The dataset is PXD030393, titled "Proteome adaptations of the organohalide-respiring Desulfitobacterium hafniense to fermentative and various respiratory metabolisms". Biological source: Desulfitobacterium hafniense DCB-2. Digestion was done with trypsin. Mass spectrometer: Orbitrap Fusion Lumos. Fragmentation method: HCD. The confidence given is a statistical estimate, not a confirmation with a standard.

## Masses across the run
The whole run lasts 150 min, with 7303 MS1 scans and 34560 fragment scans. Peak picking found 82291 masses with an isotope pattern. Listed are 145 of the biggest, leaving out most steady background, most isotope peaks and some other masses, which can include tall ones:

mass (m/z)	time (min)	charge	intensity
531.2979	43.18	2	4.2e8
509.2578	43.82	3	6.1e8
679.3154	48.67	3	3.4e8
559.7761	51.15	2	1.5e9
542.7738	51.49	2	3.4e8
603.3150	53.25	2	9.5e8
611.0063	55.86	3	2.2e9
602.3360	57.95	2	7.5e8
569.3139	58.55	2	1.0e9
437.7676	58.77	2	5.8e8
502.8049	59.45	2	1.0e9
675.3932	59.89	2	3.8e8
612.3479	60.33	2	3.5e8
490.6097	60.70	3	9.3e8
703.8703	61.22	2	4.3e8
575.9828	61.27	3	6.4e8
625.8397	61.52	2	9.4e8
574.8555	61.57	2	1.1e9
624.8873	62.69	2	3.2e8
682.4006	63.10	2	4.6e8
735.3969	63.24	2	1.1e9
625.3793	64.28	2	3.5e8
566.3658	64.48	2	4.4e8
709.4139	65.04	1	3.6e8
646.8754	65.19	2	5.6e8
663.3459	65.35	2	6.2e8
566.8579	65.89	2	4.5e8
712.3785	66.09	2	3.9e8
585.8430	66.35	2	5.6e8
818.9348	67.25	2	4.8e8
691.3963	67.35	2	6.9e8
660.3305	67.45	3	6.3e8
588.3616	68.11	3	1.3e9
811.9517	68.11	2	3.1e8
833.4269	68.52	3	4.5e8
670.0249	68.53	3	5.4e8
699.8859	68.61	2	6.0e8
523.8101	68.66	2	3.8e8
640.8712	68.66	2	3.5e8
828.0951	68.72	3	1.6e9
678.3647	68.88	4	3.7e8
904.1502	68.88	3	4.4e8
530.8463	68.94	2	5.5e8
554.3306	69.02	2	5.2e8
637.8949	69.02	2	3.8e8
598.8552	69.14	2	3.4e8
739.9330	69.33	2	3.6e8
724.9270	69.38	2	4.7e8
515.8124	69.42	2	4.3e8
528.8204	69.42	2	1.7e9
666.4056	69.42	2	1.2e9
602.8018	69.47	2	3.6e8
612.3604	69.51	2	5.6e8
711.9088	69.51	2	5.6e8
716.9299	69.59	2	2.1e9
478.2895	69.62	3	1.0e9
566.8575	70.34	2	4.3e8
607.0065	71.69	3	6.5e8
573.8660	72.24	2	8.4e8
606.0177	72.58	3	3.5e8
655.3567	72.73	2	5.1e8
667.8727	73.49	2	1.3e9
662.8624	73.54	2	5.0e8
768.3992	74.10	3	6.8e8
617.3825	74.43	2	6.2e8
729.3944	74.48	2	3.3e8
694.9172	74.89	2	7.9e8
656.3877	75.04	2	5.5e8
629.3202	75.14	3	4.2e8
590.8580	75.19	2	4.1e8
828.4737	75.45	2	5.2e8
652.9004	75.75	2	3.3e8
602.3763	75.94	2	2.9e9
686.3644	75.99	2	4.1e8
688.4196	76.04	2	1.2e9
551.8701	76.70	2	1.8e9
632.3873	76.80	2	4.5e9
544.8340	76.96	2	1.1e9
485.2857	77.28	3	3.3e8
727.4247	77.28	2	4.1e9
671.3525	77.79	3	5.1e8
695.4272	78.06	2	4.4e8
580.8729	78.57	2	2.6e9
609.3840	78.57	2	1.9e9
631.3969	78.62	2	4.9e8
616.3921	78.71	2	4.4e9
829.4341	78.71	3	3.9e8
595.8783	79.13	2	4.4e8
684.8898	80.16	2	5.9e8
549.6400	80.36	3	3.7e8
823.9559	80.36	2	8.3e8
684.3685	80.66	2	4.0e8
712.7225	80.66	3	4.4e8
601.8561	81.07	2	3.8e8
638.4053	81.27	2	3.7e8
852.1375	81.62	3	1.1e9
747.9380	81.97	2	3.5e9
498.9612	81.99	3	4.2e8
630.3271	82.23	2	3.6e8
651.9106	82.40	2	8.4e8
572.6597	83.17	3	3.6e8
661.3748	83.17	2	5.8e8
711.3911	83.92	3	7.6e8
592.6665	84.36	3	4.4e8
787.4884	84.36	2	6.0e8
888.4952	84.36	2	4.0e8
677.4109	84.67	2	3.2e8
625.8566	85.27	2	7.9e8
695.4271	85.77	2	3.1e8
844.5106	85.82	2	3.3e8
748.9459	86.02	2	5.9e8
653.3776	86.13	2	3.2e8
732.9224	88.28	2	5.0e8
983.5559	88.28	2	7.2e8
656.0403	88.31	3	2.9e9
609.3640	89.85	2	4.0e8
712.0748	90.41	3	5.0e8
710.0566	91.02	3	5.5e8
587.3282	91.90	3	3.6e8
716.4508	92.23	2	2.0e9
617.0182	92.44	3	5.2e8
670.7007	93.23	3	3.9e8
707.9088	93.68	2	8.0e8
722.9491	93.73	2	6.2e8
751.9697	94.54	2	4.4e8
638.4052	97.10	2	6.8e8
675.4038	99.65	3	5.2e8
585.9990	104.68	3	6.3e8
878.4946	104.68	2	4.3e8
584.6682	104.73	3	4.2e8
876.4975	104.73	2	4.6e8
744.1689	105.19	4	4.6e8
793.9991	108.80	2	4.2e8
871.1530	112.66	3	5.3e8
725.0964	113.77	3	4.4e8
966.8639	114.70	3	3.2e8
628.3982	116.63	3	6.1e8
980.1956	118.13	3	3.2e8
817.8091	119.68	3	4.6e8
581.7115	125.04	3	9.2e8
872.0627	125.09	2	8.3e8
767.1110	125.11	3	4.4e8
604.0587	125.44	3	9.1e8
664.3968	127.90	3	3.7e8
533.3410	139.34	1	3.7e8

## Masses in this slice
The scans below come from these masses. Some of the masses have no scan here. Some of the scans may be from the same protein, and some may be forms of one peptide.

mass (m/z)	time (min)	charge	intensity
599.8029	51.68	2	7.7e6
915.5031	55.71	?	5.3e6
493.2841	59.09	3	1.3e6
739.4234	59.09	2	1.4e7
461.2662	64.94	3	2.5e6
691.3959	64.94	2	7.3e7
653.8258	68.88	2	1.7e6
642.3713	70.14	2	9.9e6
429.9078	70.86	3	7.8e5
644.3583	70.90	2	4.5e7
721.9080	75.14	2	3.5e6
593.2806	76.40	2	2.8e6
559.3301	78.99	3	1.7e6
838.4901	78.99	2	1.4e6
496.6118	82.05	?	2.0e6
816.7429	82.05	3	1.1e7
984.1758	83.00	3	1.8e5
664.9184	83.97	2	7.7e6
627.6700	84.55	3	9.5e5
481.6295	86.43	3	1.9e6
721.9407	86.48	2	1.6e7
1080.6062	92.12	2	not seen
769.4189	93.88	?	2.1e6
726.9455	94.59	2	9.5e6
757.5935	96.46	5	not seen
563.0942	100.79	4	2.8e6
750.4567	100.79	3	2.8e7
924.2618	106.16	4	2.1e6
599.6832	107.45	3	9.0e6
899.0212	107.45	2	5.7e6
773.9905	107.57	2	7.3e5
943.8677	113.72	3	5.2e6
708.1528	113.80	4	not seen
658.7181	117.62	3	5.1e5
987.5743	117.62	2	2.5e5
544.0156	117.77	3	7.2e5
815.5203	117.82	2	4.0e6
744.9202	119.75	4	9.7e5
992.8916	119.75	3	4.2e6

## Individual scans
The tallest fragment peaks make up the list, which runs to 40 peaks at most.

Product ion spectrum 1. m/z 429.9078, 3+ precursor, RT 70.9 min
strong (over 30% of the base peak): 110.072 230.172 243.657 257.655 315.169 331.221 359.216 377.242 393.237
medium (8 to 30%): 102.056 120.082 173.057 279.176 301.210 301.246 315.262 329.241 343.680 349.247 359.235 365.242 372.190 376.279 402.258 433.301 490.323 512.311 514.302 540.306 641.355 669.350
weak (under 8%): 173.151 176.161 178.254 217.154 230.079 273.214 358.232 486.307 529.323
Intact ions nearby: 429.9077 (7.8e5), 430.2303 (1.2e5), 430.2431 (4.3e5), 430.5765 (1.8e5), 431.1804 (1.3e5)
Best match: (+229.16)-YFEEGGK(+229.16), probability 0.99
Source protein: FAD:protein FMN transferase (Dhaf_1504, B8FP31)
Annotated peaks: {"102.056": "imm E", "120.082": "imm F", "217.154": "y2++", "230.172": "cleaved tag", "365.242": "a1+", "376.279": "y1+", "393.237": "b1+", "433.301": "y2+", "490.323": "y3+", "512.311": "a2+", "540.306": "b2+", "641.355": "a3+", "669.350": "b3+"}

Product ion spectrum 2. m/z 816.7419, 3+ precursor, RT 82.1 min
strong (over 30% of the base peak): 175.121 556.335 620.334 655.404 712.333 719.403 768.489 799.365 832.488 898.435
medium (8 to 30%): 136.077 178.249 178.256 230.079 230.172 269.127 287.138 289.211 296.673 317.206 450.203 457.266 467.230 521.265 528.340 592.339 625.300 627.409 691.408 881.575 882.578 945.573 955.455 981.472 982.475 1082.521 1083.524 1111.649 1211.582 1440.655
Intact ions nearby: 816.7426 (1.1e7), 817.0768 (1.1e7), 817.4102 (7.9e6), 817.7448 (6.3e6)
Best match: (+229.16)-SM(+15.99)GVVLLNDQTM(+15.99)VSSGTYER, probability 0.99
Source protein: FAD:protein FMN transferase (Dhaf_1504, B8FP31)
Annotated peaks: {"136.077": "imm Y", "175.121": "y1+", "230.079": "int ND", "230.172": "cleaved tag", "287.138": "y2-NH3+", "289.211": "a1+", "317.206": "b1+", "450.203": "y3-NH3+", "457.266": "b3-CH4SO+", "467.230": "y3+", "521.265": "b3+", "556.335": "b4-CH4SO+", "592.339": "a4+", "620.334": "b4+", "625.300": "y5+", "655.404": "b5-CH4SO+", "691.408": "a5+", "712.333": "y6+", "719.403": "b5+", "768.489": "b6-CH4SO+", "799.365": "y7+", "832.488": "b6+", "881.575": "b7-CH4SO+", "882.578": "b7-CH4SO+ isotope", "898.435": "y8+", "945.573": "b7+", "981.472": "y9-CH4SO+", "982.475": "y9-CH4SO+ isotope", "1082.521": "y10-CH4SO+", "1083.524": "y10-CH4SO+ isotope"}

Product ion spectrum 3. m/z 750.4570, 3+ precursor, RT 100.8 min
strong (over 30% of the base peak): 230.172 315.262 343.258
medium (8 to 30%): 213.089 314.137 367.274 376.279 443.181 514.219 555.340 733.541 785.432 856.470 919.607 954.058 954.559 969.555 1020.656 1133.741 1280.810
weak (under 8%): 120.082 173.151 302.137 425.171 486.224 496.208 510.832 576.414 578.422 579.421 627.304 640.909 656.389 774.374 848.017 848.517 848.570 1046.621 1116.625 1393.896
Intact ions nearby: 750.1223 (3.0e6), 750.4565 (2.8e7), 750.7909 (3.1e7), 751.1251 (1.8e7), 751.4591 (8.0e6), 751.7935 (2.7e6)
Best match: (+229.16)-IPDTEAIFITADK(+229.16)K(+229.16), probability 0.99
Source protein: FAD:protein FMN transferase (Dhaf_1504, B8FP31)
Annotated peaks: {"120.082": "imm F", "213.089": "int PD", "230.172": "cleaved tag", "302.137": "int TEA", "314.137": "int PDT", "315.262": "a1+", "343.258": "b1+", "367.274": "y2++", "376.279": "y1+", "443.181": "int PDTE", "510.832": "y5++", "514.219": "int PDTEA", "555.340": "b3+", "627.304": "int PDTEAI", "640.909": "y7++", "656.389": "b4+", "733.541": "y2+", "785.432": "b5+", "848.017": "y11++", "848.517": "y11++ isotope", "848.570": "y3+", "856.470": "b6+", "919.607": "y4+", "954.058": "y13++", "954.559": "y13++ isotope", "969.555": "b7+", "1020.656": "y5+", "1116.625": "b8+", "1133.741": "y6+", "1280.810": "y7+", "1393.896": "y8+"}

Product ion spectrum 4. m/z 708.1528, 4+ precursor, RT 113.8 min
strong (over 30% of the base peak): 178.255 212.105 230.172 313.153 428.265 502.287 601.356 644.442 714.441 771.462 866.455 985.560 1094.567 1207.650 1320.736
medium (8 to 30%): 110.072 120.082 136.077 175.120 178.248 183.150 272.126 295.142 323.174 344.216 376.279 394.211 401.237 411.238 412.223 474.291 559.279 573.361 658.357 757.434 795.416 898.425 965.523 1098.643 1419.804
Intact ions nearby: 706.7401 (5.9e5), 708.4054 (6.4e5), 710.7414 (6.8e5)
Best match: (+229.16)-NGTVIGVDLPNTVILEVAHTEPGVR, probability 0.99
Source protein: Elongation factor P (efp, Q24UX6)
Annotated peaks: {"110.072": "imm H", "175.120": "y1+", "212.105": "int PN", "230.172": "cleaved tag", "272.126": "int GVD", "295.142": "int PNT-H2O", "313.153": "int PNT", "344.216": "b1+", "401.237": "b2+", "411.238": "y4-NH3+", "412.223": "int PNTV", "428.265": "y4+", "474.291": "a3+", "502.287": "b3+", "573.361": "a4+", "601.356": "b4+", "658.357": "y6+", "714.441": "b5+", "771.462": "b6+", "795.416": "y7+", "866.455": "y8+", "965.523": "y9+", "985.560": "b8+", "1094.567": "y10+", "1098.643": "b9+", "1207.650": "y11+", "1320.736": "y12+", "1419.804": "y13+"}

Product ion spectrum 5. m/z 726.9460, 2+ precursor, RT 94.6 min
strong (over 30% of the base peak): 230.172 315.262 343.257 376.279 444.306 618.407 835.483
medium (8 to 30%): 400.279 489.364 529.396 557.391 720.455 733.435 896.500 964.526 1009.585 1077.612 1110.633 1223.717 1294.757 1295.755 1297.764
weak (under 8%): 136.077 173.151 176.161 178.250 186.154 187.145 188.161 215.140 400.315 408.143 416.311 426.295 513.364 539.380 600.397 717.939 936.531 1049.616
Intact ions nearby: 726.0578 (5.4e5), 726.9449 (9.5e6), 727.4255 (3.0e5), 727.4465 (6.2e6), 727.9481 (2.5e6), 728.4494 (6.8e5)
Best match: (+229.16)-ITIYDEIK(+229.16), probability 0.99
Source protein: FAD:protein FMN transferase (Dhaf_1504, B8FP31)
Annotated peaks: {"136.077": "imm Y", "187.145": "int TI-CO", "215.140": "int TI", "230.172": "cleaved tag", "315.262": "a1+", "343.257": "b1+", "376.279": "y1+", "408.143": "int YDE", "416.311": "a2+", "426.295": "b2-H2O+", "444.306": "b2+", "489.364": "y2+", "529.396": "a3+", "539.380": "b3-H2O+", "557.391": "b3+", "600.397": "y3-H2O+", "618.407": "y3+", "717.939": "parent-H2O++", "720.455": "b4+", "733.435": "y4+", "835.483": "b5+", "896.500": "y5+", "936.531": "a6+", "964.526": "b6+", "1009.585": "y6+", "1049.616": "a7+", "1077.612": "b7+", "1110.633": "y7+"}

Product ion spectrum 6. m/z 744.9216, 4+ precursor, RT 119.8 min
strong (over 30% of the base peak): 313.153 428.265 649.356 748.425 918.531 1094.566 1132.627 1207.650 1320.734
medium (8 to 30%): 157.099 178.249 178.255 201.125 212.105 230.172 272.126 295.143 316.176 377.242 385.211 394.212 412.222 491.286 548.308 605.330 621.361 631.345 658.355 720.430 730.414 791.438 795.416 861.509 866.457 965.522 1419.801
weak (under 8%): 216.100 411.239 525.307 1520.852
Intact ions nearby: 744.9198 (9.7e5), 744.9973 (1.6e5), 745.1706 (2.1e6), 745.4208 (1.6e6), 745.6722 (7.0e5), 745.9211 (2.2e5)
Against scan 4, this peptide measures about 147.08 Da heavier. The peaks in common include that scan's y6+, y7+, y8+, y9+, y10+, y11+, y12+ and y13+. Moved by the same mass: scan 4's b1+ to 491.286 (b2+ here), b2+ to 548.308 (b3+ here), b3+ to 649.356 (b4+ here), b4+ to 748.425 (b5+ here), b5+ to 861.509 (b6+ here).
Best match: (+229.16)-FNGTVIGVDLPNTVILEVAHTEPGVR, probability 0.99
Source protein: Elongation factor P (efp, Q24UX6)
Annotated peaks: {"157.099": "int GV", "201.125": "int TV", "212.105": "int PN", "216.100": "int NT", "230.172": "cleaved tag", "272.126": "int GVD", "295.143": "int PNT-H2O", "313.153": "int PNT", "377.242": "b1+", "385.211": "int IGVD", "411.239": "y4-NH3+", "412.222": "int PNTV", "428.265": "y4+", "491.286": "b2+", "525.307": "int PNTVI", "548.308": "b3+", "621.361": "a4+", "631.345": "b4-H2O+", "649.356": "b4+", "658.355": "y6+", "720.430": "a5+", "730.414": "b5-H2O+", "748.425": "b5+", "795.416": "y7+", "861.509": "b6+", "866.457": "y8+", "918.531": "b7+", "965.522": "y9+", "1094.566": "y10+", "1132.627": "b9+", "1207.650": "y11+", "1320.734": "y12+", "1419.801": "y13+", "1520.852": "y14+"}

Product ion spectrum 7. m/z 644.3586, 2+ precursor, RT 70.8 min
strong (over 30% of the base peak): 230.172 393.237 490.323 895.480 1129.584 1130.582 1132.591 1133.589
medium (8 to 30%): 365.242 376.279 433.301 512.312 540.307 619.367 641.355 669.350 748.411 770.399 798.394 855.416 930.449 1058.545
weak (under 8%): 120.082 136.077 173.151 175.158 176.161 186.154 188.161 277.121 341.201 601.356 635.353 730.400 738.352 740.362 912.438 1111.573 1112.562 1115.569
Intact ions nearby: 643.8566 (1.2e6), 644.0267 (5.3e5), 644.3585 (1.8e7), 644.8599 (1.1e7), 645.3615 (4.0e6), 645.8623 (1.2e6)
Same neutral mass as scan 1, in a different charge state and at about the same time. The peaks in common include that scan's b1+, b2+, b3+, y1+, y2+ and y3+.
Best match: (+229.16)-YFEEGGK(+229.16), probability 0.99
Source protein: FAD:protein FMN transferase (Dhaf_1504, B8FP31)
Annotated peaks: {"120.082": "imm F", "136.077": "imm Y", "230.172": "cleaved tag", "277.121": "int FE", "365.242": "a1+", "376.279": "y1+", "393.237": "b1+", "433.301": "y2+", "490.323": "y3+", "512.312": "a2+", "540.307": "b2+", "601.356": "y4-H2O+", "619.367": "y4+", "635.353": "parent-H2O++", "641.355": "a3+", "669.350": "b3+", "730.400": "y5-H2O+", "748.411": "y5+", "770.399": "a4+", "798.394": "b4+", "855.416": "b5+", "895.480": "y6+", "912.438": "b6+"}

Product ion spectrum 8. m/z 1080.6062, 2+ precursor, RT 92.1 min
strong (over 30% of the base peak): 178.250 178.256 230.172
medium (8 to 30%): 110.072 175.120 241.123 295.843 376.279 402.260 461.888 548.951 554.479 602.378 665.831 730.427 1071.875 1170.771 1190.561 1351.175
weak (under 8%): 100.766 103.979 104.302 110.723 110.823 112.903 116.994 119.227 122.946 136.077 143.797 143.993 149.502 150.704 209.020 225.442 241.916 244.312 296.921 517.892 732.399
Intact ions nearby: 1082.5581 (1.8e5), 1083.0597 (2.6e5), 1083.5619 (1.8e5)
Best match: unassigned

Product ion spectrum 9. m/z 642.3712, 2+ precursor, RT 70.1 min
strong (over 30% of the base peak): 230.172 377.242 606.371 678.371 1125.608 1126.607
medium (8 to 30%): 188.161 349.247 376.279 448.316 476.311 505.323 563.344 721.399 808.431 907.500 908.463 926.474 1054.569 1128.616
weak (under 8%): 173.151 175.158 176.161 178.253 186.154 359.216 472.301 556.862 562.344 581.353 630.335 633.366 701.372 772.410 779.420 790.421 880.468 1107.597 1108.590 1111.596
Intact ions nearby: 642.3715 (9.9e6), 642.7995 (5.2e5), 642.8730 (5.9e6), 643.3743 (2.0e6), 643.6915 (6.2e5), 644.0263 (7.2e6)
Best match: (+229.16)-FVSDTEK(+229.16), probability 0.99
Source protein: Tail fiber protein (Dhaf_4815, B8FZ58)
Annotated peaks: {"230.172": "cleaved tag", "349.247": "a1+", "376.279": "y1+", "377.242": "b1+", "448.316": "a2+", "476.311": "b2+", "505.323": "y2+", "563.344": "b3+", "606.371": "y3+", "633.366": "parent-H2O++", "678.371": "b4+", "721.399": "y4+", "779.420": "b5+", "790.421": "y5-H2O+", "808.431": "y5+", "880.468": "a6+", "907.500": "y6+", "908.463": "b6+"}

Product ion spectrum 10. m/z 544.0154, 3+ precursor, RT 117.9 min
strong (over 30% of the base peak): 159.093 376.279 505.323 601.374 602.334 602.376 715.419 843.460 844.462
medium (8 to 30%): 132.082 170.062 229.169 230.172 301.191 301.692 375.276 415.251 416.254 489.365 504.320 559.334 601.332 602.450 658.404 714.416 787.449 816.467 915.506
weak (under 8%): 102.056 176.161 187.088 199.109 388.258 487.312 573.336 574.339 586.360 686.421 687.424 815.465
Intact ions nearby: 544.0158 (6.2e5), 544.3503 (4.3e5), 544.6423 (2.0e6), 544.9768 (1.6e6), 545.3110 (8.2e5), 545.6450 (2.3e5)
Best match: (+229.16)-LSEVEQILLK(+229.16), probability 0.90
Source protein: Polynucleotide adenylyltransferase region (Dhaf_3428, B8FPL4)
Annotated peaks: {"102.056": "imm E", "230.172": "cleaved tag", "376.279": "y1+", "489.365": "y2+", "559.334": "b3+", "602.450": "y3+", "658.404": "b4+", "787.449": "b5+", "915.506": "b6+"}

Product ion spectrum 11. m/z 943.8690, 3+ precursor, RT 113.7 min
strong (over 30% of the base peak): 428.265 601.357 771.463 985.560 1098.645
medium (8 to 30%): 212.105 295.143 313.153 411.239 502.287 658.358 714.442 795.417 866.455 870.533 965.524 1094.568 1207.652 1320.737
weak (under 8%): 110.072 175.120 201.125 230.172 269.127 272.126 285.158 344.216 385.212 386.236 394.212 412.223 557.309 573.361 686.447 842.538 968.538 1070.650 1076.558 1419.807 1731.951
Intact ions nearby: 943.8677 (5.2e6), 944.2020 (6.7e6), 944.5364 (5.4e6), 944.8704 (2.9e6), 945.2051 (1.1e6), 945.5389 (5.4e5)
The same neutral mass as scan 4, in a different charge state and at about the same time. Shared peaks include that scan's y6+, y7+, y8+, y9+, y10+, y11+, y12+ and y13+.
Best match: (+229.16)-NGTVIGVDLPNTVILEVAHTEPGVR, probability 0.99
Source protein: Elongation factor P (efp, Q24UX6)
Annotated peaks: {"110.072": "imm H", "175.120": "y1+", "201.125": "int TV", "212.105": "int PN", "230.172": "cleaved tag", "272.126": "int GVD", "295.143": "int PNT-H2O", "313.153": "int PNT", "344.216": "b1+", "385.212": "int IGVD", "411.239": "y4-NH3+", "412.223": "int PNTV", "428.265": "y4+", "502.287": "b3+", "557.309": "y5+", "573.361": "a4+", "601.357": "b4+", "658.358": "y6+", "686.447": "a5+", "714.442": "b5+", "771.463": "b6+", "795.417": "y7+", "842.538": "a7+", "866.455": "y8+", "870.533": "b7+", "965.524": "y9+", "968.538": "b8-NH3+", "985.560": "b8+", "1070.650": "a9+", "1076.558": "y10-H2O+", "1094.568": "y10+", "1098.645": "b9+", "1207.652": "y11+", "1320.737": "y12+", "1419.807": "y13+", "1731.951": "y16+"}

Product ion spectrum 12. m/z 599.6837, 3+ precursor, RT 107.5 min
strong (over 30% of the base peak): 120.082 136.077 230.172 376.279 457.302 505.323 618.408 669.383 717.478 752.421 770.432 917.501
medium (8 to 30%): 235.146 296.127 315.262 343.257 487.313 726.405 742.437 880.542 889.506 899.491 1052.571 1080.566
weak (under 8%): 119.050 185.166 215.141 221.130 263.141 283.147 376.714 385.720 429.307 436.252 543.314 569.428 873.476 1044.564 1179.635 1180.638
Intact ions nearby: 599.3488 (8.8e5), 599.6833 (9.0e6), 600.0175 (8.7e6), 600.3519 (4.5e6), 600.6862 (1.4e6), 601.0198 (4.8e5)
Best match: (+229.16)-INPDTFYVLEK(+229.16), probability 0.99
Source protein: FAD:protein FMN transferase (Dhaf_1504, B8FP31)
Annotated peaks: {"120.082": "imm F", "136.077": "imm Y", "230.172": "cleaved tag", "235.146": "int YV-CO", "263.141": "int YV", "315.262": "a1+", "343.257": "b1+", "376.279": "y1+", "429.307": "a2+", "457.302": "b2+", "487.313": "y2-H2O+", "505.323": "y2+", "618.408": "y3+", "669.383": "b4+", "717.478": "y4+", "742.437": "a5+", "752.421": "b5-H2O+", "770.432": "b5+", "880.542": "y5+", "889.506": "a6+", "899.491": "b6-H2O+", "917.501": "b6+", "1052.571": "a7+", "1080.566": "b7+", "1179.635": "b8+", "1180.638": "b8+ isotope"}

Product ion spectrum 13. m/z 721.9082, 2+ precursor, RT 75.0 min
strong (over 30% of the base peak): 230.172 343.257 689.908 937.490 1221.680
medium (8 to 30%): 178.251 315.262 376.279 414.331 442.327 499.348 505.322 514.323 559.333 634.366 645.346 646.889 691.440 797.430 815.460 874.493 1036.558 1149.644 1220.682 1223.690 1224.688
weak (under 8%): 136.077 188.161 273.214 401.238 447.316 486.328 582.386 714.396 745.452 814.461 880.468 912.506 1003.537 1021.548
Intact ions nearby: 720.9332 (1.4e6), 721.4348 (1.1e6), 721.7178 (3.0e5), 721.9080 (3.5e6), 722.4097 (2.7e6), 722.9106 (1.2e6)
Best match: (+229.16)-LVGM(+15.99)YEEK(+229.16), probability 0.99
Source protein: Glutamate mutase epsilon subunit (glmE, Q24SG9)
Annotated peaks: {"136.077": "imm Y", "230.172": "cleaved tag", "315.262": "a1+", "343.257": "b1+", "376.279": "y1+", "414.331": "a2+", "442.327": "b2+", "499.348": "b3+", "505.322": "y2+", "582.386": "b4-CH4SO+", "634.366": "y3+", "689.908": "parent-CH4SO++", "745.452": "b5-CH4SO+", "797.430": "y4+", "874.493": "b6-CH4SO+", "880.468": "y5-CH4SO+", "937.490": "y6-CH4SO+", "1003.537": "b7-CH4SO+", "1036.558": "y7-CH4SO+"}

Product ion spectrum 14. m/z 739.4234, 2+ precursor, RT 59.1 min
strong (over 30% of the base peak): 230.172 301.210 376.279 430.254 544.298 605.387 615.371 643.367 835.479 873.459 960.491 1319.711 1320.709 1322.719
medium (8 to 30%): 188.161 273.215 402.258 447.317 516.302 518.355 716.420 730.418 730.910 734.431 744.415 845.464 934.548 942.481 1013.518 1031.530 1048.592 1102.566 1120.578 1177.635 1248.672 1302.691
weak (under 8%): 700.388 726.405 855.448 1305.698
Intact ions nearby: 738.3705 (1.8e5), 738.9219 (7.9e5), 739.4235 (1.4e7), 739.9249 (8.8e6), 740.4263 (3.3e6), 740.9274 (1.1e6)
Best match: (+229.16)-AENVTESAAK(+229.16), probability 0.99
Source protein: Tail fiber protein (Dhaf_4815, B8FZ58)
Annotated peaks: {"230.172": "cleaved tag", "273.215": "a1+", "301.210": "b1+", "376.279": "y1+", "402.258": "a2+", "430.254": "b2+", "447.317": "y2+", "516.302": "a3+", "518.355": "y3+", "544.298": "b3+", "605.387": "y4+", "615.371": "a4+", "643.367": "b4+", "716.420": "y5-H2O+", "726.405": "b5-H2O+", "730.418": "parent-H2O++", "730.910": "parent-NH3++", "734.431": "y5+", "744.415": "b5+", "835.479": "y6+", "845.464": "a6+", "855.448": "b6-H2O+", "873.459": "b6+", "934.548": "y7+", "942.481": "b7-H2O+", "960.491": "b7+", "1013.518": "b8-H2O+", "1031.530": "b8+", "1048.592": "y8+", "1102.566": "b9+", "1177.635": "y9+"}

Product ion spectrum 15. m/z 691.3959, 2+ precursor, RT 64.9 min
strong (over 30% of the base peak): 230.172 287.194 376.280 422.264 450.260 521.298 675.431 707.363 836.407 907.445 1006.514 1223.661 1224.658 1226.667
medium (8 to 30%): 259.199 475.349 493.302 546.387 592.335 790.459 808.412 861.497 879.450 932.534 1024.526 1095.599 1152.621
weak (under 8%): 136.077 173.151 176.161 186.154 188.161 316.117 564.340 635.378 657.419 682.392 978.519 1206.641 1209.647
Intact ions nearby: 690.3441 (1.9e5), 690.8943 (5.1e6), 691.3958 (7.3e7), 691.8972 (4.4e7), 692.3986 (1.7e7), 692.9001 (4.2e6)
Best match: (+229.16)-GYAADEAVK(+229.16), probability 0.99
Source protein: FAD:protein FMN transferase (Dhaf_1504, B8FP31)
Annotated peaks: {"136.077": "imm Y", "230.172": "cleaved tag", "259.199": "a1+", "287.194": "b1+", "316.117": "int ADE", "376.280": "y1+", "422.264": "a2+", "450.260": "b2+", "475.349": "y2+", "493.302": "a3+", "521.298": "b3+", "546.387": "y3+", "564.340": "a4+", "592.335": "b4+", "657.419": "y4-H2O+", "675.431": "y4+", "682.392": "parent-H2O++", "707.363": "b5+", "790.459": "y5+", "808.412": "a6+", "836.407": "b6+", "861.497": "y6+", "879.450": "a7+", "907.445": "b7+", "932.534": "y7+", "978.519": "a8+", "1006.514": "b8+", "1095.599": "y8+"}

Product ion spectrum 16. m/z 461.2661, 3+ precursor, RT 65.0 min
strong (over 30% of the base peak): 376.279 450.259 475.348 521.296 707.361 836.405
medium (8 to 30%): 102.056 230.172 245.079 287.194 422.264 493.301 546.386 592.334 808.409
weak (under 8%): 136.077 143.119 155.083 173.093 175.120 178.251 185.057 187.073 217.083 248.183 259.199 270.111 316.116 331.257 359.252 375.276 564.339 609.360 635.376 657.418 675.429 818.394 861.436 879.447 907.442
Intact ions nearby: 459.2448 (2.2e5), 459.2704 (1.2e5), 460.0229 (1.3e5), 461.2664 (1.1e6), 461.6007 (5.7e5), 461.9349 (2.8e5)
The same neutral mass as scan 15, at another charge and at about the same time. Recurring here: that scan's b4+, b5+, b6+, b7+, y1+, y2+, y3+ and y4+.
Best match: (+229.16)-GYAADEAVK(+229.16), probability 0.99
Source protein: FAD:protein FMN transferase (Dhaf_1504, B8FP31)
Annotated peaks: {"102.056": "imm E", "136.077": "imm Y", "187.073": "int AD", "217.083": "int DE-CO", "230.172": "cleaved tag", "245.079": "int DE", "259.199": "a1+", "287.194": "b1+", "316.116": "int ADE", "359.252": "y1-NH3+", "376.279": "y1+", "422.264": "a2+", "450.259": "b2+", "475.348": "y2+", "493.301": "a3+", "521.296": "b3+", "546.386": "y3+", "564.339": "a4+", "592.334": "b4+", "657.418": "y4-H2O+", "675.429": "y4+", "707.361": "b5+", "808.409": "a6+", "818.394": "b6-H2O+", "836.405": "b6+", "879.447": "a7+", "907.442": "b7+"}

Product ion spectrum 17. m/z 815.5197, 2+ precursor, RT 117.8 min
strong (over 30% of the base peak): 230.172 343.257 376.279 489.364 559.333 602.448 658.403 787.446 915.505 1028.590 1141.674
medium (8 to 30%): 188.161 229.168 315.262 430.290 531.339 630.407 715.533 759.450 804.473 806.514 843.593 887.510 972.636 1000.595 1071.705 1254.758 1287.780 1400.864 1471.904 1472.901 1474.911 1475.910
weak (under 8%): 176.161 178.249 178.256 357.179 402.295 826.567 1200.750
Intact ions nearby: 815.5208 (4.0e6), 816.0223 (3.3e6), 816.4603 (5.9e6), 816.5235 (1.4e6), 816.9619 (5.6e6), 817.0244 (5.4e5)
Same neutral mass as scan 10, at another charge and at about the same time. Shared peaks include that scan's b3+, b4+, b5+, b6+, y1+, y2+ and y3+.
Best match: (+229.16)-LSEVEQILLK(+229.16), probability 0.99
Source protein: Polynucleotide adenylyltransferase region (Dhaf_3428, B8FPL4)
Annotated peaks: {"230.172": "cleaved tag", "315.262": "a1+", "343.257": "b1+", "357.179": "int VEQ", "376.279": "y1+", "402.295": "a2+", "430.290": "b2+", "489.364": "y2+", "531.339": "a3+", "559.333": "b3+", "602.448": "y3+", "630.407": "a4+", "658.403": "b4+", "715.533": "y4+", "759.450": "a5+", "787.446": "b5+", "806.514": "parent-H2O++", "826.567": "y5-NH3+", "843.593": "y5+", "887.510": "a6+", "915.505": "b6+", "972.636": "y6+", "1000.595": "a7+", "1028.590": "b7+", "1071.705": "y7+", "1141.674": "b8+", "1200.750": "y8+", "1254.758": "b9+", "1287.780": "y9+"}

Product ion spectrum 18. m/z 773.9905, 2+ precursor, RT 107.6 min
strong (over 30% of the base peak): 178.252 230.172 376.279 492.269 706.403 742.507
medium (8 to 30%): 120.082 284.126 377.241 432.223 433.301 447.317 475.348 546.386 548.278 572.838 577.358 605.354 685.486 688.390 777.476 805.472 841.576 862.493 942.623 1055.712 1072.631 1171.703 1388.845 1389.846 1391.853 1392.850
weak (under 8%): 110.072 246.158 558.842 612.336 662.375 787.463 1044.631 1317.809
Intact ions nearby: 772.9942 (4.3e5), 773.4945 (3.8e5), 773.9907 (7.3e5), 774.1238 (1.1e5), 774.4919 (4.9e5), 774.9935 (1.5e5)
Best match: (+229.16)-FDITVGPIVK(+229.16), probability 0.99
Source protein: FAD:protein FMN transferase (Dhaf_1504, B8FP31)
Annotated peaks: {"120.082": "imm F", "230.172": "cleaved tag", "376.279": "y1+", "377.241": "b1+", "475.348": "y2+", "492.269": "b2+", "577.358": "a3+", "605.354": "b3+", "685.486": "y4+", "688.390": "b4-H2O+", "706.403": "b4+", "742.507": "y5+", "777.476": "a5+", "787.463": "b5-H2O+", "805.472": "b5+", "841.576": "y6+", "862.493": "b6+", "942.623": "y7+", "1044.631": "a8+", "1055.712": "y8+", "1072.631": "b8+", "1171.703": "b9+"}

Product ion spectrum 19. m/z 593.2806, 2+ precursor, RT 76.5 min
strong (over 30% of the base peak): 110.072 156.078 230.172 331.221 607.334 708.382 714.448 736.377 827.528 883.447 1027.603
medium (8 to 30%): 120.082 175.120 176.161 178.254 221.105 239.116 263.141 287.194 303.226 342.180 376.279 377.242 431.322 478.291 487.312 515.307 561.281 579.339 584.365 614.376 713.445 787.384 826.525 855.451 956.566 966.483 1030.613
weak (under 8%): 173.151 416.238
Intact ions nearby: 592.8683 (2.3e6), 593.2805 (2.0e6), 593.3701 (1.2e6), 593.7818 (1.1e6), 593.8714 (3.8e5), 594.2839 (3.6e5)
Best match: (+229.16)-FTEEFM(+15.99)H, probability 0.99
Source protein: Polynucleotide adenylyltransferase region (Dhaf_3428, B8FPL4)
Annotated peaks: {"110.072": "imm H", "120.082": "imm F", "156.078": "y1+", "230.172": "cleaved tag", "239.116": "y2-CH4SO+", "377.242": "b1+", "478.291": "b2+", "561.281": "parent-CH4SO++", "579.339": "a3+", "607.334": "b3+", "708.382": "a4+", "736.377": "b4+", "855.451": "a5+", "883.447": "b5+", "966.483": "b6-CH4SO+"}

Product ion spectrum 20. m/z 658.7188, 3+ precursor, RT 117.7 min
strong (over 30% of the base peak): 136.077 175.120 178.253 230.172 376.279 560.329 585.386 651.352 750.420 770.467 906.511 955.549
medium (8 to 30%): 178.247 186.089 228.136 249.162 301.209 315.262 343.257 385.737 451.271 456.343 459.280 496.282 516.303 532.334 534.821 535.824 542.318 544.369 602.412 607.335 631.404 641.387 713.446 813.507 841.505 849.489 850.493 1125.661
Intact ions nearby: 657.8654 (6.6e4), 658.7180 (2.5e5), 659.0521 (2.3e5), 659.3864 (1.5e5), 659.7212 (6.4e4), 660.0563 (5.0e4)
Best match: (+229.16)-LLEQGANLGVVAEYLR, probability 0.99
Source protein: Polynucleotide adenylyltransferase region (Dhaf_3428, B8FPL4)
Annotated peaks: {"136.077": "imm Y", "175.120": "y1+", "186.089": "int QG", "228.136": "int NL", "230.172": "cleaved tag", "315.262": "a1+", "343.257": "b1+", "451.271": "y3+", "456.343": "b2+", "585.386": "b3+", "651.352": "y5+", "713.446": "b4+", "750.420": "y6+", "770.467": "b5+", "813.507": "a6+", "841.505": "b6+", "849.489": "y7+", "906.511": "y8+", "955.549": "b7+", "1125.661": "b9+"}

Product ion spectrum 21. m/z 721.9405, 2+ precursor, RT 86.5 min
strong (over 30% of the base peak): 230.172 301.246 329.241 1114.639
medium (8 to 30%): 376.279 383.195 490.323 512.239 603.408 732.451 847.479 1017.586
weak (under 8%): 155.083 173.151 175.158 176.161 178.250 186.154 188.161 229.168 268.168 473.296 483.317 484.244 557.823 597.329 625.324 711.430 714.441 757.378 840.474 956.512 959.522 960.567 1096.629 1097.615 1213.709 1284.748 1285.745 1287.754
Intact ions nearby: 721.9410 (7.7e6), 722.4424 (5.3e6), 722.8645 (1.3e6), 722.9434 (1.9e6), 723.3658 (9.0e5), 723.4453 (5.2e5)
Best match: (+229.16)-VPGIDEINK(+229.16), probability 0.99
Source protein: FAD:protein FMN transferase (Dhaf_1504, B8FP31)
Annotated peaks: {"155.083": "int PG", "230.172": "cleaved tag", "268.168": "int PGI", "301.246": "a1+", "329.241": "b1+", "376.279": "y1+", "383.195": "int PGID", "473.296": "y2-NH3+", "483.317": "b3+", "490.323": "y2+", "512.239": "int PGIDE", "557.823": "y8++", "603.408": "y3+", "625.324": "int PGIDEI", "711.430": "b5+", "714.441": "y4-H2O+", "732.451": "y4+", "840.474": "b6+", "847.479": "y5+", "960.567": "y6+", "1017.586": "y7+", "1096.629": "y8-H2O+", "1097.615": "y8-NH3+", "1114.639": "y8+"}

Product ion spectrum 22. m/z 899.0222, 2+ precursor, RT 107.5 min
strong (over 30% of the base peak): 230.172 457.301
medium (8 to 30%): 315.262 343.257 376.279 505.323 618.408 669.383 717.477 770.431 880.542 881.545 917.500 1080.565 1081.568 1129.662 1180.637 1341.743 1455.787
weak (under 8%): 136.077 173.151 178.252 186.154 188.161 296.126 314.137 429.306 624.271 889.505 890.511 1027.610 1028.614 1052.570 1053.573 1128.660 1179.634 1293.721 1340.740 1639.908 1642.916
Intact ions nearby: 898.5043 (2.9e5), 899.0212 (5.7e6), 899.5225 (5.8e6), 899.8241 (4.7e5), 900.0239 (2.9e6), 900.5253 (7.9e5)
The same neutral mass as scan 12, at another charge and at about the same time. Shared peaks include that scan's b6+, b7+, b8+, y1+, y2+, y3+, y4+ and y5+.
Best match: (+229.16)-INPDTFYVLEK(+229.16), probability 0.99
Source protein: FAD:protein FMN transferase (Dhaf_1504, B8FP31)
Annotated peaks: {"136.077": "imm Y", "230.172": "cleaved tag", "296.126": "int PDT-H2O", "314.137": "int PDT", "315.262": "a1+", "343.257": "b1+", "376.279": "y1+", "429.306": "a2+", "457.301": "b2+", "505.323": "y2+", "618.408": "y3+", "624.271": "int PDTFY", "669.383": "b4+", "717.477": "y4+", "770.431": "b5+", "880.542": "y5+", "881.545": "y5+ isotope", "889.505": "a6+", "890.511": "parent-NH3++", "917.500": "b6+", "1027.610": "y6+", "1052.570": "a7+", "1080.565": "b7+", "1128.660": "y7+", "1179.634": "b8+", "1340.740": "y9+"}

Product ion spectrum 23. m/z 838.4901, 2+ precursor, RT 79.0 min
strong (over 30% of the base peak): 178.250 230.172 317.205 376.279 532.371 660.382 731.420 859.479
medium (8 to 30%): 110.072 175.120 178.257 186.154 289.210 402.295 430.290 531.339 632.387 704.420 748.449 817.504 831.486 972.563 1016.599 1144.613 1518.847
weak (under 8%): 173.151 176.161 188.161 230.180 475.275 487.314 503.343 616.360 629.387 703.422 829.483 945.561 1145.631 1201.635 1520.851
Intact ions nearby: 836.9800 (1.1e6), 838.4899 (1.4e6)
Best match: (+229.16)-SLTEAQIGDGVK(+229.16), probability 0.99
Source protein: Elongation factor P (efp, Q24UX6)
Annotated peaks: {"230.172": "cleaved tag", "289.210": "a1+", "317.205": "b1+", "376.279": "y1+", "402.295": "a2+", "430.290": "b2+", "503.343": "a3+", "531.339": "b3+", "532.371": "y3+", "629.387": "y4-H2O+", "632.387": "a4+", "660.382": "b4+", "703.422": "a5+", "704.420": "y5+", "731.420": "b5+", "817.504": "y6+", "829.483": "parent-H2O++", "831.486": "a6+", "859.479": "b6+", "945.561": "y7+", "972.563": "b7+", "1016.599": "y8+", "1144.613": "b9+", "1201.635": "b10+"}

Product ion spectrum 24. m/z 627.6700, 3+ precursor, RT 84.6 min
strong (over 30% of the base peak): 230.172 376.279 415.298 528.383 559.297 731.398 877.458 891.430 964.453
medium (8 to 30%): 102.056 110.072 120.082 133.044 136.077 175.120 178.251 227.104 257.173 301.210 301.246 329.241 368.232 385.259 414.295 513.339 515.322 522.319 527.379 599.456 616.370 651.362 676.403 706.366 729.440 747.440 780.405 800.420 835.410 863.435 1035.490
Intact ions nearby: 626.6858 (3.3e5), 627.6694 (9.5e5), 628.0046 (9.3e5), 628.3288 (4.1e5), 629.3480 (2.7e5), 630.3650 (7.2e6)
Best match: (+229.16)-DVDFEEAVAYHK(+229.16), probability 0.98
Source protein: Glutamate mutase epsilon subunit (glmE, Q24SG9)
Annotated peaks: {"102.056": "imm E", "110.072": "imm H", "120.082": "imm F", "136.077": "imm Y", "230.172": "cleaved tag", "257.173": "y2++", "376.279": "y1+", "513.339": "y2+", "559.297": "b3+", "676.403": "y3+", "706.366": "b4+", "747.440": "y4+", "835.410": "b5+", "964.453": "b6+", "1035.490": "b7+"}
Probably co-isolated: (+229.16)-VWTDC(+57.02)LPEEHPLR (3+), giving y1+ 175.120, y3+ 385.259, b2+ 515.322, y4+ 522.319, b3+ 616.370, y5+ 651.362, b4+ 731.398, y6+ 780.405, y7+ 877.458, b5+ 891.430

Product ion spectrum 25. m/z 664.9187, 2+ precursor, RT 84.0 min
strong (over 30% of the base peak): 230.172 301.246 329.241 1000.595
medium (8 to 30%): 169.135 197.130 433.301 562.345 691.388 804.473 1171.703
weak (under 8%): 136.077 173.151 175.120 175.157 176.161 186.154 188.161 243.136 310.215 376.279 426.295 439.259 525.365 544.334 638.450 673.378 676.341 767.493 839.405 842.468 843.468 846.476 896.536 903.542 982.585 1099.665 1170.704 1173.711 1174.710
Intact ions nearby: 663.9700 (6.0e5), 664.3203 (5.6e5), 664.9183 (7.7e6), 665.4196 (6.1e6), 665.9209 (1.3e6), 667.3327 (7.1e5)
Best match: (+229.16)-VPVLEEGK(+229.16), probability 0.99
Source protein: Polynucleotide adenylyltransferase region (Dhaf_3428, B8FPL4)
Annotated peaks: {"169.135": "int PV-CO", "197.130": "int PV", "230.172": "cleaved tag", "243.136": "int LE", "301.246": "a1+", "310.215": "int PVL", "329.241": "b1+", "376.279": "y1+", "426.295": "b2+", "433.301": "y2+", "439.259": "int PVLE", "525.365": "b3+", "544.334": "y3-H2O+", "562.345": "y3+", "638.450": "b4+", "673.378": "y4-H2O+", "691.388": "y4+", "767.493": "b5+", "804.473": "y5+", "896.536": "b6+", "903.542": "y6+", "982.585": "y7-H2O+", "1000.595": "y7+"}

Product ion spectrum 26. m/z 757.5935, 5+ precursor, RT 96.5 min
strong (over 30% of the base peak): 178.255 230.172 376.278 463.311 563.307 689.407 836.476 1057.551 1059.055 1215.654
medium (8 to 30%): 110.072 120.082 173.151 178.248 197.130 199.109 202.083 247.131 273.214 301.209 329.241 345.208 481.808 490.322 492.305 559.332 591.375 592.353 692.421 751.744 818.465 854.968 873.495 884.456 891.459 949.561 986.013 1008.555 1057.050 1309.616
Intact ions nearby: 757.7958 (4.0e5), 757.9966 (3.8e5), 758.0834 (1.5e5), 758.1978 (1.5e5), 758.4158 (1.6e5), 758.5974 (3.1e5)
Best match: (+229.16)-VYVTSGINSSNFEITNPDYHLQTTPSPESK(+229.16), probability 0.90
Source protein: FAD:protein FMN transferase (Dhaf_1504, B8FP31)
Annotated peaks: {"110.072": "imm H", "120.082": "imm F", "230.172": "cleaved tag", "329.241": "b1+", "345.208": "y4++", "376.278": "y1+", "463.311": "y2+", "492.305": "b2+", "591.375": "b3+", "592.353": "y3+", "689.407": "y4+", "692.421": "b4+", "818.465": "b6-H2O+", "836.476": "b6+", "873.495": "y6+", "949.561": "b7+"}

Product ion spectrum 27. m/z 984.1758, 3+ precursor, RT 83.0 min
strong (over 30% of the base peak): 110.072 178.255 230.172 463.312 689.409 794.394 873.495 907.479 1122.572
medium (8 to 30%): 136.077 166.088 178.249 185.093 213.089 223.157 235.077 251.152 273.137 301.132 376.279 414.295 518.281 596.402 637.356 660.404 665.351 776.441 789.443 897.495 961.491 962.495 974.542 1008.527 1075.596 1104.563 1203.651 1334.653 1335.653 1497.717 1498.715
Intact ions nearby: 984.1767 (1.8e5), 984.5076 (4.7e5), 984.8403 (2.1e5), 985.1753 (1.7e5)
Compared with scan 26, this peptide measures about 833.43 Da lighter. Recurring here: that scan's y1+, y2+, y4+ and y6+.
Best match: (+229.16)-SSNFEITNPDYHLQTTPSPESK(+229.16), probability 0.99
Source protein: FAD:protein FMN transferase (Dhaf_1504, B8FP31)
Annotated peaks: {"110.072": "imm H", "136.077": "imm Y", "185.093": "int PS", "213.089": "int PD", "223.157": "y2-H2O++", "230.172": "cleaved tag", "251.152": "int HL", "273.137": "int YH-CO", "301.132": "int YH", "376.279": "y1+", "463.312": "y2+", "518.281": "b3+", "637.356": "a4+", "665.351": "b4+", "689.409": "y4+", "776.441": "y5+", "794.394": "b5+", "873.495": "y6+", "907.479": "b6+", "974.542": "y7+", "1008.527": "b7+", "1075.596": "y8+", "1104.563": "b8-H2O+", "1122.572": "b8+", "1203.651": "y9+", "1334.653": "b10+", "1335.653": "b10+ isotope", "1497.717": "b11+", "1498.715": "b11+ isotope"}

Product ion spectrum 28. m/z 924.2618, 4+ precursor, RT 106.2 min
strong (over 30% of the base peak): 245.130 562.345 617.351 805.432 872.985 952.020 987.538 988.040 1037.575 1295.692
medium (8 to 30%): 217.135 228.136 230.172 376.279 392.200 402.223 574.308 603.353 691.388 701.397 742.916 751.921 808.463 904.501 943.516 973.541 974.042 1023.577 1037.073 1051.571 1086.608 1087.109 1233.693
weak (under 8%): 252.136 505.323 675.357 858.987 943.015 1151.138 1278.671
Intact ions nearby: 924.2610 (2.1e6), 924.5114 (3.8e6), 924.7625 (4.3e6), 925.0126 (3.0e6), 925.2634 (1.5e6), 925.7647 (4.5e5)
Best match: (+229.16)-GDTATGGSK(+229.16)PATLETGAVVQVPFFVNEGEK(+229.16), probability 0.99
Source protein: Elongation factor P (efp, Q24UX6)
Annotated peaks: {"217.135": "int PF-CO", "228.136": "int VQ", "230.172": "cleaved tag", "245.130": "int PF", "376.279": "y1+", "392.200": "int PFF", "402.223": "b2+", "505.323": "y2+", "562.345": "y3+", "574.308": "b4+", "617.351": "b9++", "675.357": "b5+", "691.388": "y4+", "701.397": "b11++", "742.916": "b12-H2O++", "751.921": "b12++", "805.432": "y5+", "808.463": "b13++", "872.985": "b14++", "904.501": "y6+", "943.015": "b16-H2O++", "943.516": "b16-H2O++ isotope", "952.020": "b16++", "987.538": "b17++", "988.040": "b17++ isotope", "1037.073": "b18++", "1037.575": "b18++ isotope", "1051.571": "y7+", "1086.608": "b19++", "1087.109": "b19++ isotope", "1233.693": "b9+", "1278.671": "y9-NH3+", "1295.692": "y9+"}

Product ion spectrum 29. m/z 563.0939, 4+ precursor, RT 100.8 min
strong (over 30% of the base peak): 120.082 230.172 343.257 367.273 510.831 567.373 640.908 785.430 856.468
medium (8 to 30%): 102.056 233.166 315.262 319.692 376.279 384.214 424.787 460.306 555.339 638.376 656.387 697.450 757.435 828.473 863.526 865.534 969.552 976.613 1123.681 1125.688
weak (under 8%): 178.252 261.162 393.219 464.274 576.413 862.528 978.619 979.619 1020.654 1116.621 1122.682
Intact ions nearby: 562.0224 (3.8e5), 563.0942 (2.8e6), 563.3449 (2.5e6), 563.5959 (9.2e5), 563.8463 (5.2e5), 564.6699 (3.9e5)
The same neutral mass as scan 3, at another charge and at about the same time. The peaks in common include that scan's b6+, b7+, b8+, y1+, y2++, y5+, y5++ and y7++.
Best match: (+229.16)-IPDTEAIFITADK(+229.16)K(+229.16), probability 0.99
Source protein: FAD:protein FMN transferase (Dhaf_1504, B8FP31)
Annotated peaks: {"102.056": "imm E", "120.082": "imm F", "230.172": "cleaved tag", "233.166": "int IF-CO", "261.162": "int IF", "315.262": "a1+", "343.257": "b1+", "367.273": "y2++", "376.279": "y1+", "424.787": "y3++", "460.306": "y4++", "510.831": "y5++", "555.339": "b3+", "567.373": "y6++", "638.376": "b4-H2O+", "640.908": "y7++", "656.387": "b4+", "697.450": "y8++", "757.435": "a5+", "785.430": "b5+", "828.473": "a6+", "856.468": "b6+", "969.552": "b7+", "1020.654": "y5+", "1116.621": "b8+"}

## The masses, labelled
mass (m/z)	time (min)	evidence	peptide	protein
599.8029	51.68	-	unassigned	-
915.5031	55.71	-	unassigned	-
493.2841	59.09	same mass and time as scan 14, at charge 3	(+229.16)-AENVTESAAK(+229.16)	Tail fiber protein (B8FZ58)
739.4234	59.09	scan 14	(+229.16)-AENVTESAAK(+229.16)	Tail fiber protein (B8FZ58)
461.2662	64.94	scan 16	(+229.16)-GYAADEAVK(+229.16)	FAD:protein FMN transferase (B8FP31)
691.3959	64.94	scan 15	(+229.16)-GYAADEAVK(+229.16)	FAD:protein FMN transferase (B8FP31)
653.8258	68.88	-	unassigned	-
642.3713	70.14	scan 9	(+229.16)-FVSDTEK(+229.16)	Tail fiber protein (B8FZ58)
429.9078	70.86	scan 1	(+229.16)-YFEEGGK(+229.16)	FAD:protein FMN transferase (B8FP31)
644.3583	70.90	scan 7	(+229.16)-YFEEGGK(+229.16)	FAD:protein FMN transferase (B8FP31)
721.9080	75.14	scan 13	(+229.16)-LVGM(+15.99)YEEK(+229.16)	glmE
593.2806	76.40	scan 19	(+229.16)-FTEEFM(+15.99)H	Polynucleotide adenylyltransferase region (B8FPL4)
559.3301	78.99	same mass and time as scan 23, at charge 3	(+229.16)-SLTEAQIGDGVK(+229.16)	efp
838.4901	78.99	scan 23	(+229.16)-SLTEAQIGDGVK(+229.16)	efp
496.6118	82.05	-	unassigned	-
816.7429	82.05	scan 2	(+229.16)-SM(+15.99)GVVLLNDQTM(+15.99)VSSGTYER	FAD:protein FMN transferase (B8FP31)
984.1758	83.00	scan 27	(+229.16)-SSNFEITNPDYHLQTTPSPESK(+229.16)	FAD:protein FMN transferase (B8FP31)
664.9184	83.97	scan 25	(+229.16)-VPVLEEGK(+229.16)	Polynucleotide adenylyltransferase region (B8FPL4)
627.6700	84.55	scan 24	(+229.16)-DVDFEEAVAYHK(+229.16)	glmE
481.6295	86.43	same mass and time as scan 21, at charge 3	(+229.16)-VPGIDEINK(+229.16)	FAD:protein FMN transferase (B8FP31)
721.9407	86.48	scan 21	(+229.16)-VPGIDEINK(+229.16)	FAD:protein FMN transferase (B8FP31)
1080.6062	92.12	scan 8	unassigned	-
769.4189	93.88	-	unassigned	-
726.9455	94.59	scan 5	(+229.16)-ITIYDEIK(+229.16)	FAD:protein FMN transferase (B8FP31)
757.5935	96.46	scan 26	(+229.16)-VYVTSGINSSNFEITNPDYHLQTTPSPESK(+229.16)	FAD:protein FMN transferase (B8FP31)
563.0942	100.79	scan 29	(+229.16)-IPDTEAIFITADK(+229.16)K(+229.16)	FAD:protein FMN transferase (B8FP31)
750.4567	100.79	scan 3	(+229.16)-IPDTEAIFITADK(+229.16)K(+229.16)	FAD:protein FMN transferase (B8FP31)
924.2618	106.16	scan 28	(+229.16)-GDTATGGSK(+229.16)PATLETGAVVQVPFFVNEGEK(+229.16)	efp
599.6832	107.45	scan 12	(+229.16)-INPDTFYVLEK(+229.16)	FAD:protein FMN transferase (B8FP31)
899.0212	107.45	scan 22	(+229.16)-INPDTFYVLEK(+229.16)	FAD:protein FMN transferase (B8FP31)
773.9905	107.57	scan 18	(+229.16)-FDITVGPIVK(+229.16)	FAD:protein FMN transferase (B8FP31)
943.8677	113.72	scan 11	(+229.16)-NGTVIGVDLPNTVILEVAHTEPGVR	efp
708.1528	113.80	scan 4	(+229.16)-NGTVIGVDLPNTVILEVAHTEPGVR	efp
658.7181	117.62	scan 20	(+229.16)-LLEQGANLGVVAEYLR	Polynucleotide adenylyltransferase region (B8FPL4)
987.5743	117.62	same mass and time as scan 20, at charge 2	(+229.16)-LLEQGANLGVVAEYLR	Polynucleotide adenylyltransferase region (B8FPL4)
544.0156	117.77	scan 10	(+229.16)-LSEVEQILLK(+229.16)	Polynucleotide adenylyltransferase region (B8FPL4)
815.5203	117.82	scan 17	(+229.16)-LSEVEQILLK(+229.16)	Polynucleotide adenylyltransferase region (B8FPL4)
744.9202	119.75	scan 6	(+229.16)-FNGTVIGVDLPNTVILEVAHTEPGVR	efp
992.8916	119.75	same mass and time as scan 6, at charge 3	(+229.16)-FNGTVIGVDLPNTVILEVAHTEPGVR	efp

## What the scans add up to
- Scans 1, 2, 3, 5, 7, 12, 15, 16, 18, 21, 22, 26, 27 and 29: 10 peptides of FAD:protein FMN transferase (Dhaf_1504, B8FP31). These scans cover residues 55-62, 106-116, 128-137, 148-156, 192-200, 244-270 and 323-366 of its 366 residues.
- Scans 4, 6, 11, 23 and 28: 4 peptides of Elongation factor P (efp, Q24UX6). These scans cover residues 92-103 and 116-171 of its 185 residues.
- Scans 9 and 14: 2 peptides of Tail fiber protein (Dhaf_4815, B8FZ58). These scans cover residues 25-34 and 36-42 of its 252 residues.
- Scans 10, 17, 19, 20 and 25: 4 peptides of Polynucleotide adenylyltransferase region (Dhaf_3428, B8FPL4). These scans cover residues 165-180, 324-333, 401-408 and 655-661 of its 873 residues.
- Scans 13 and 24: 2 peptides of Glutamate mutase epsilon subunit (glmE, Q24SG9). These scans cover residues 29-40 and 200-207 of its 484 residues.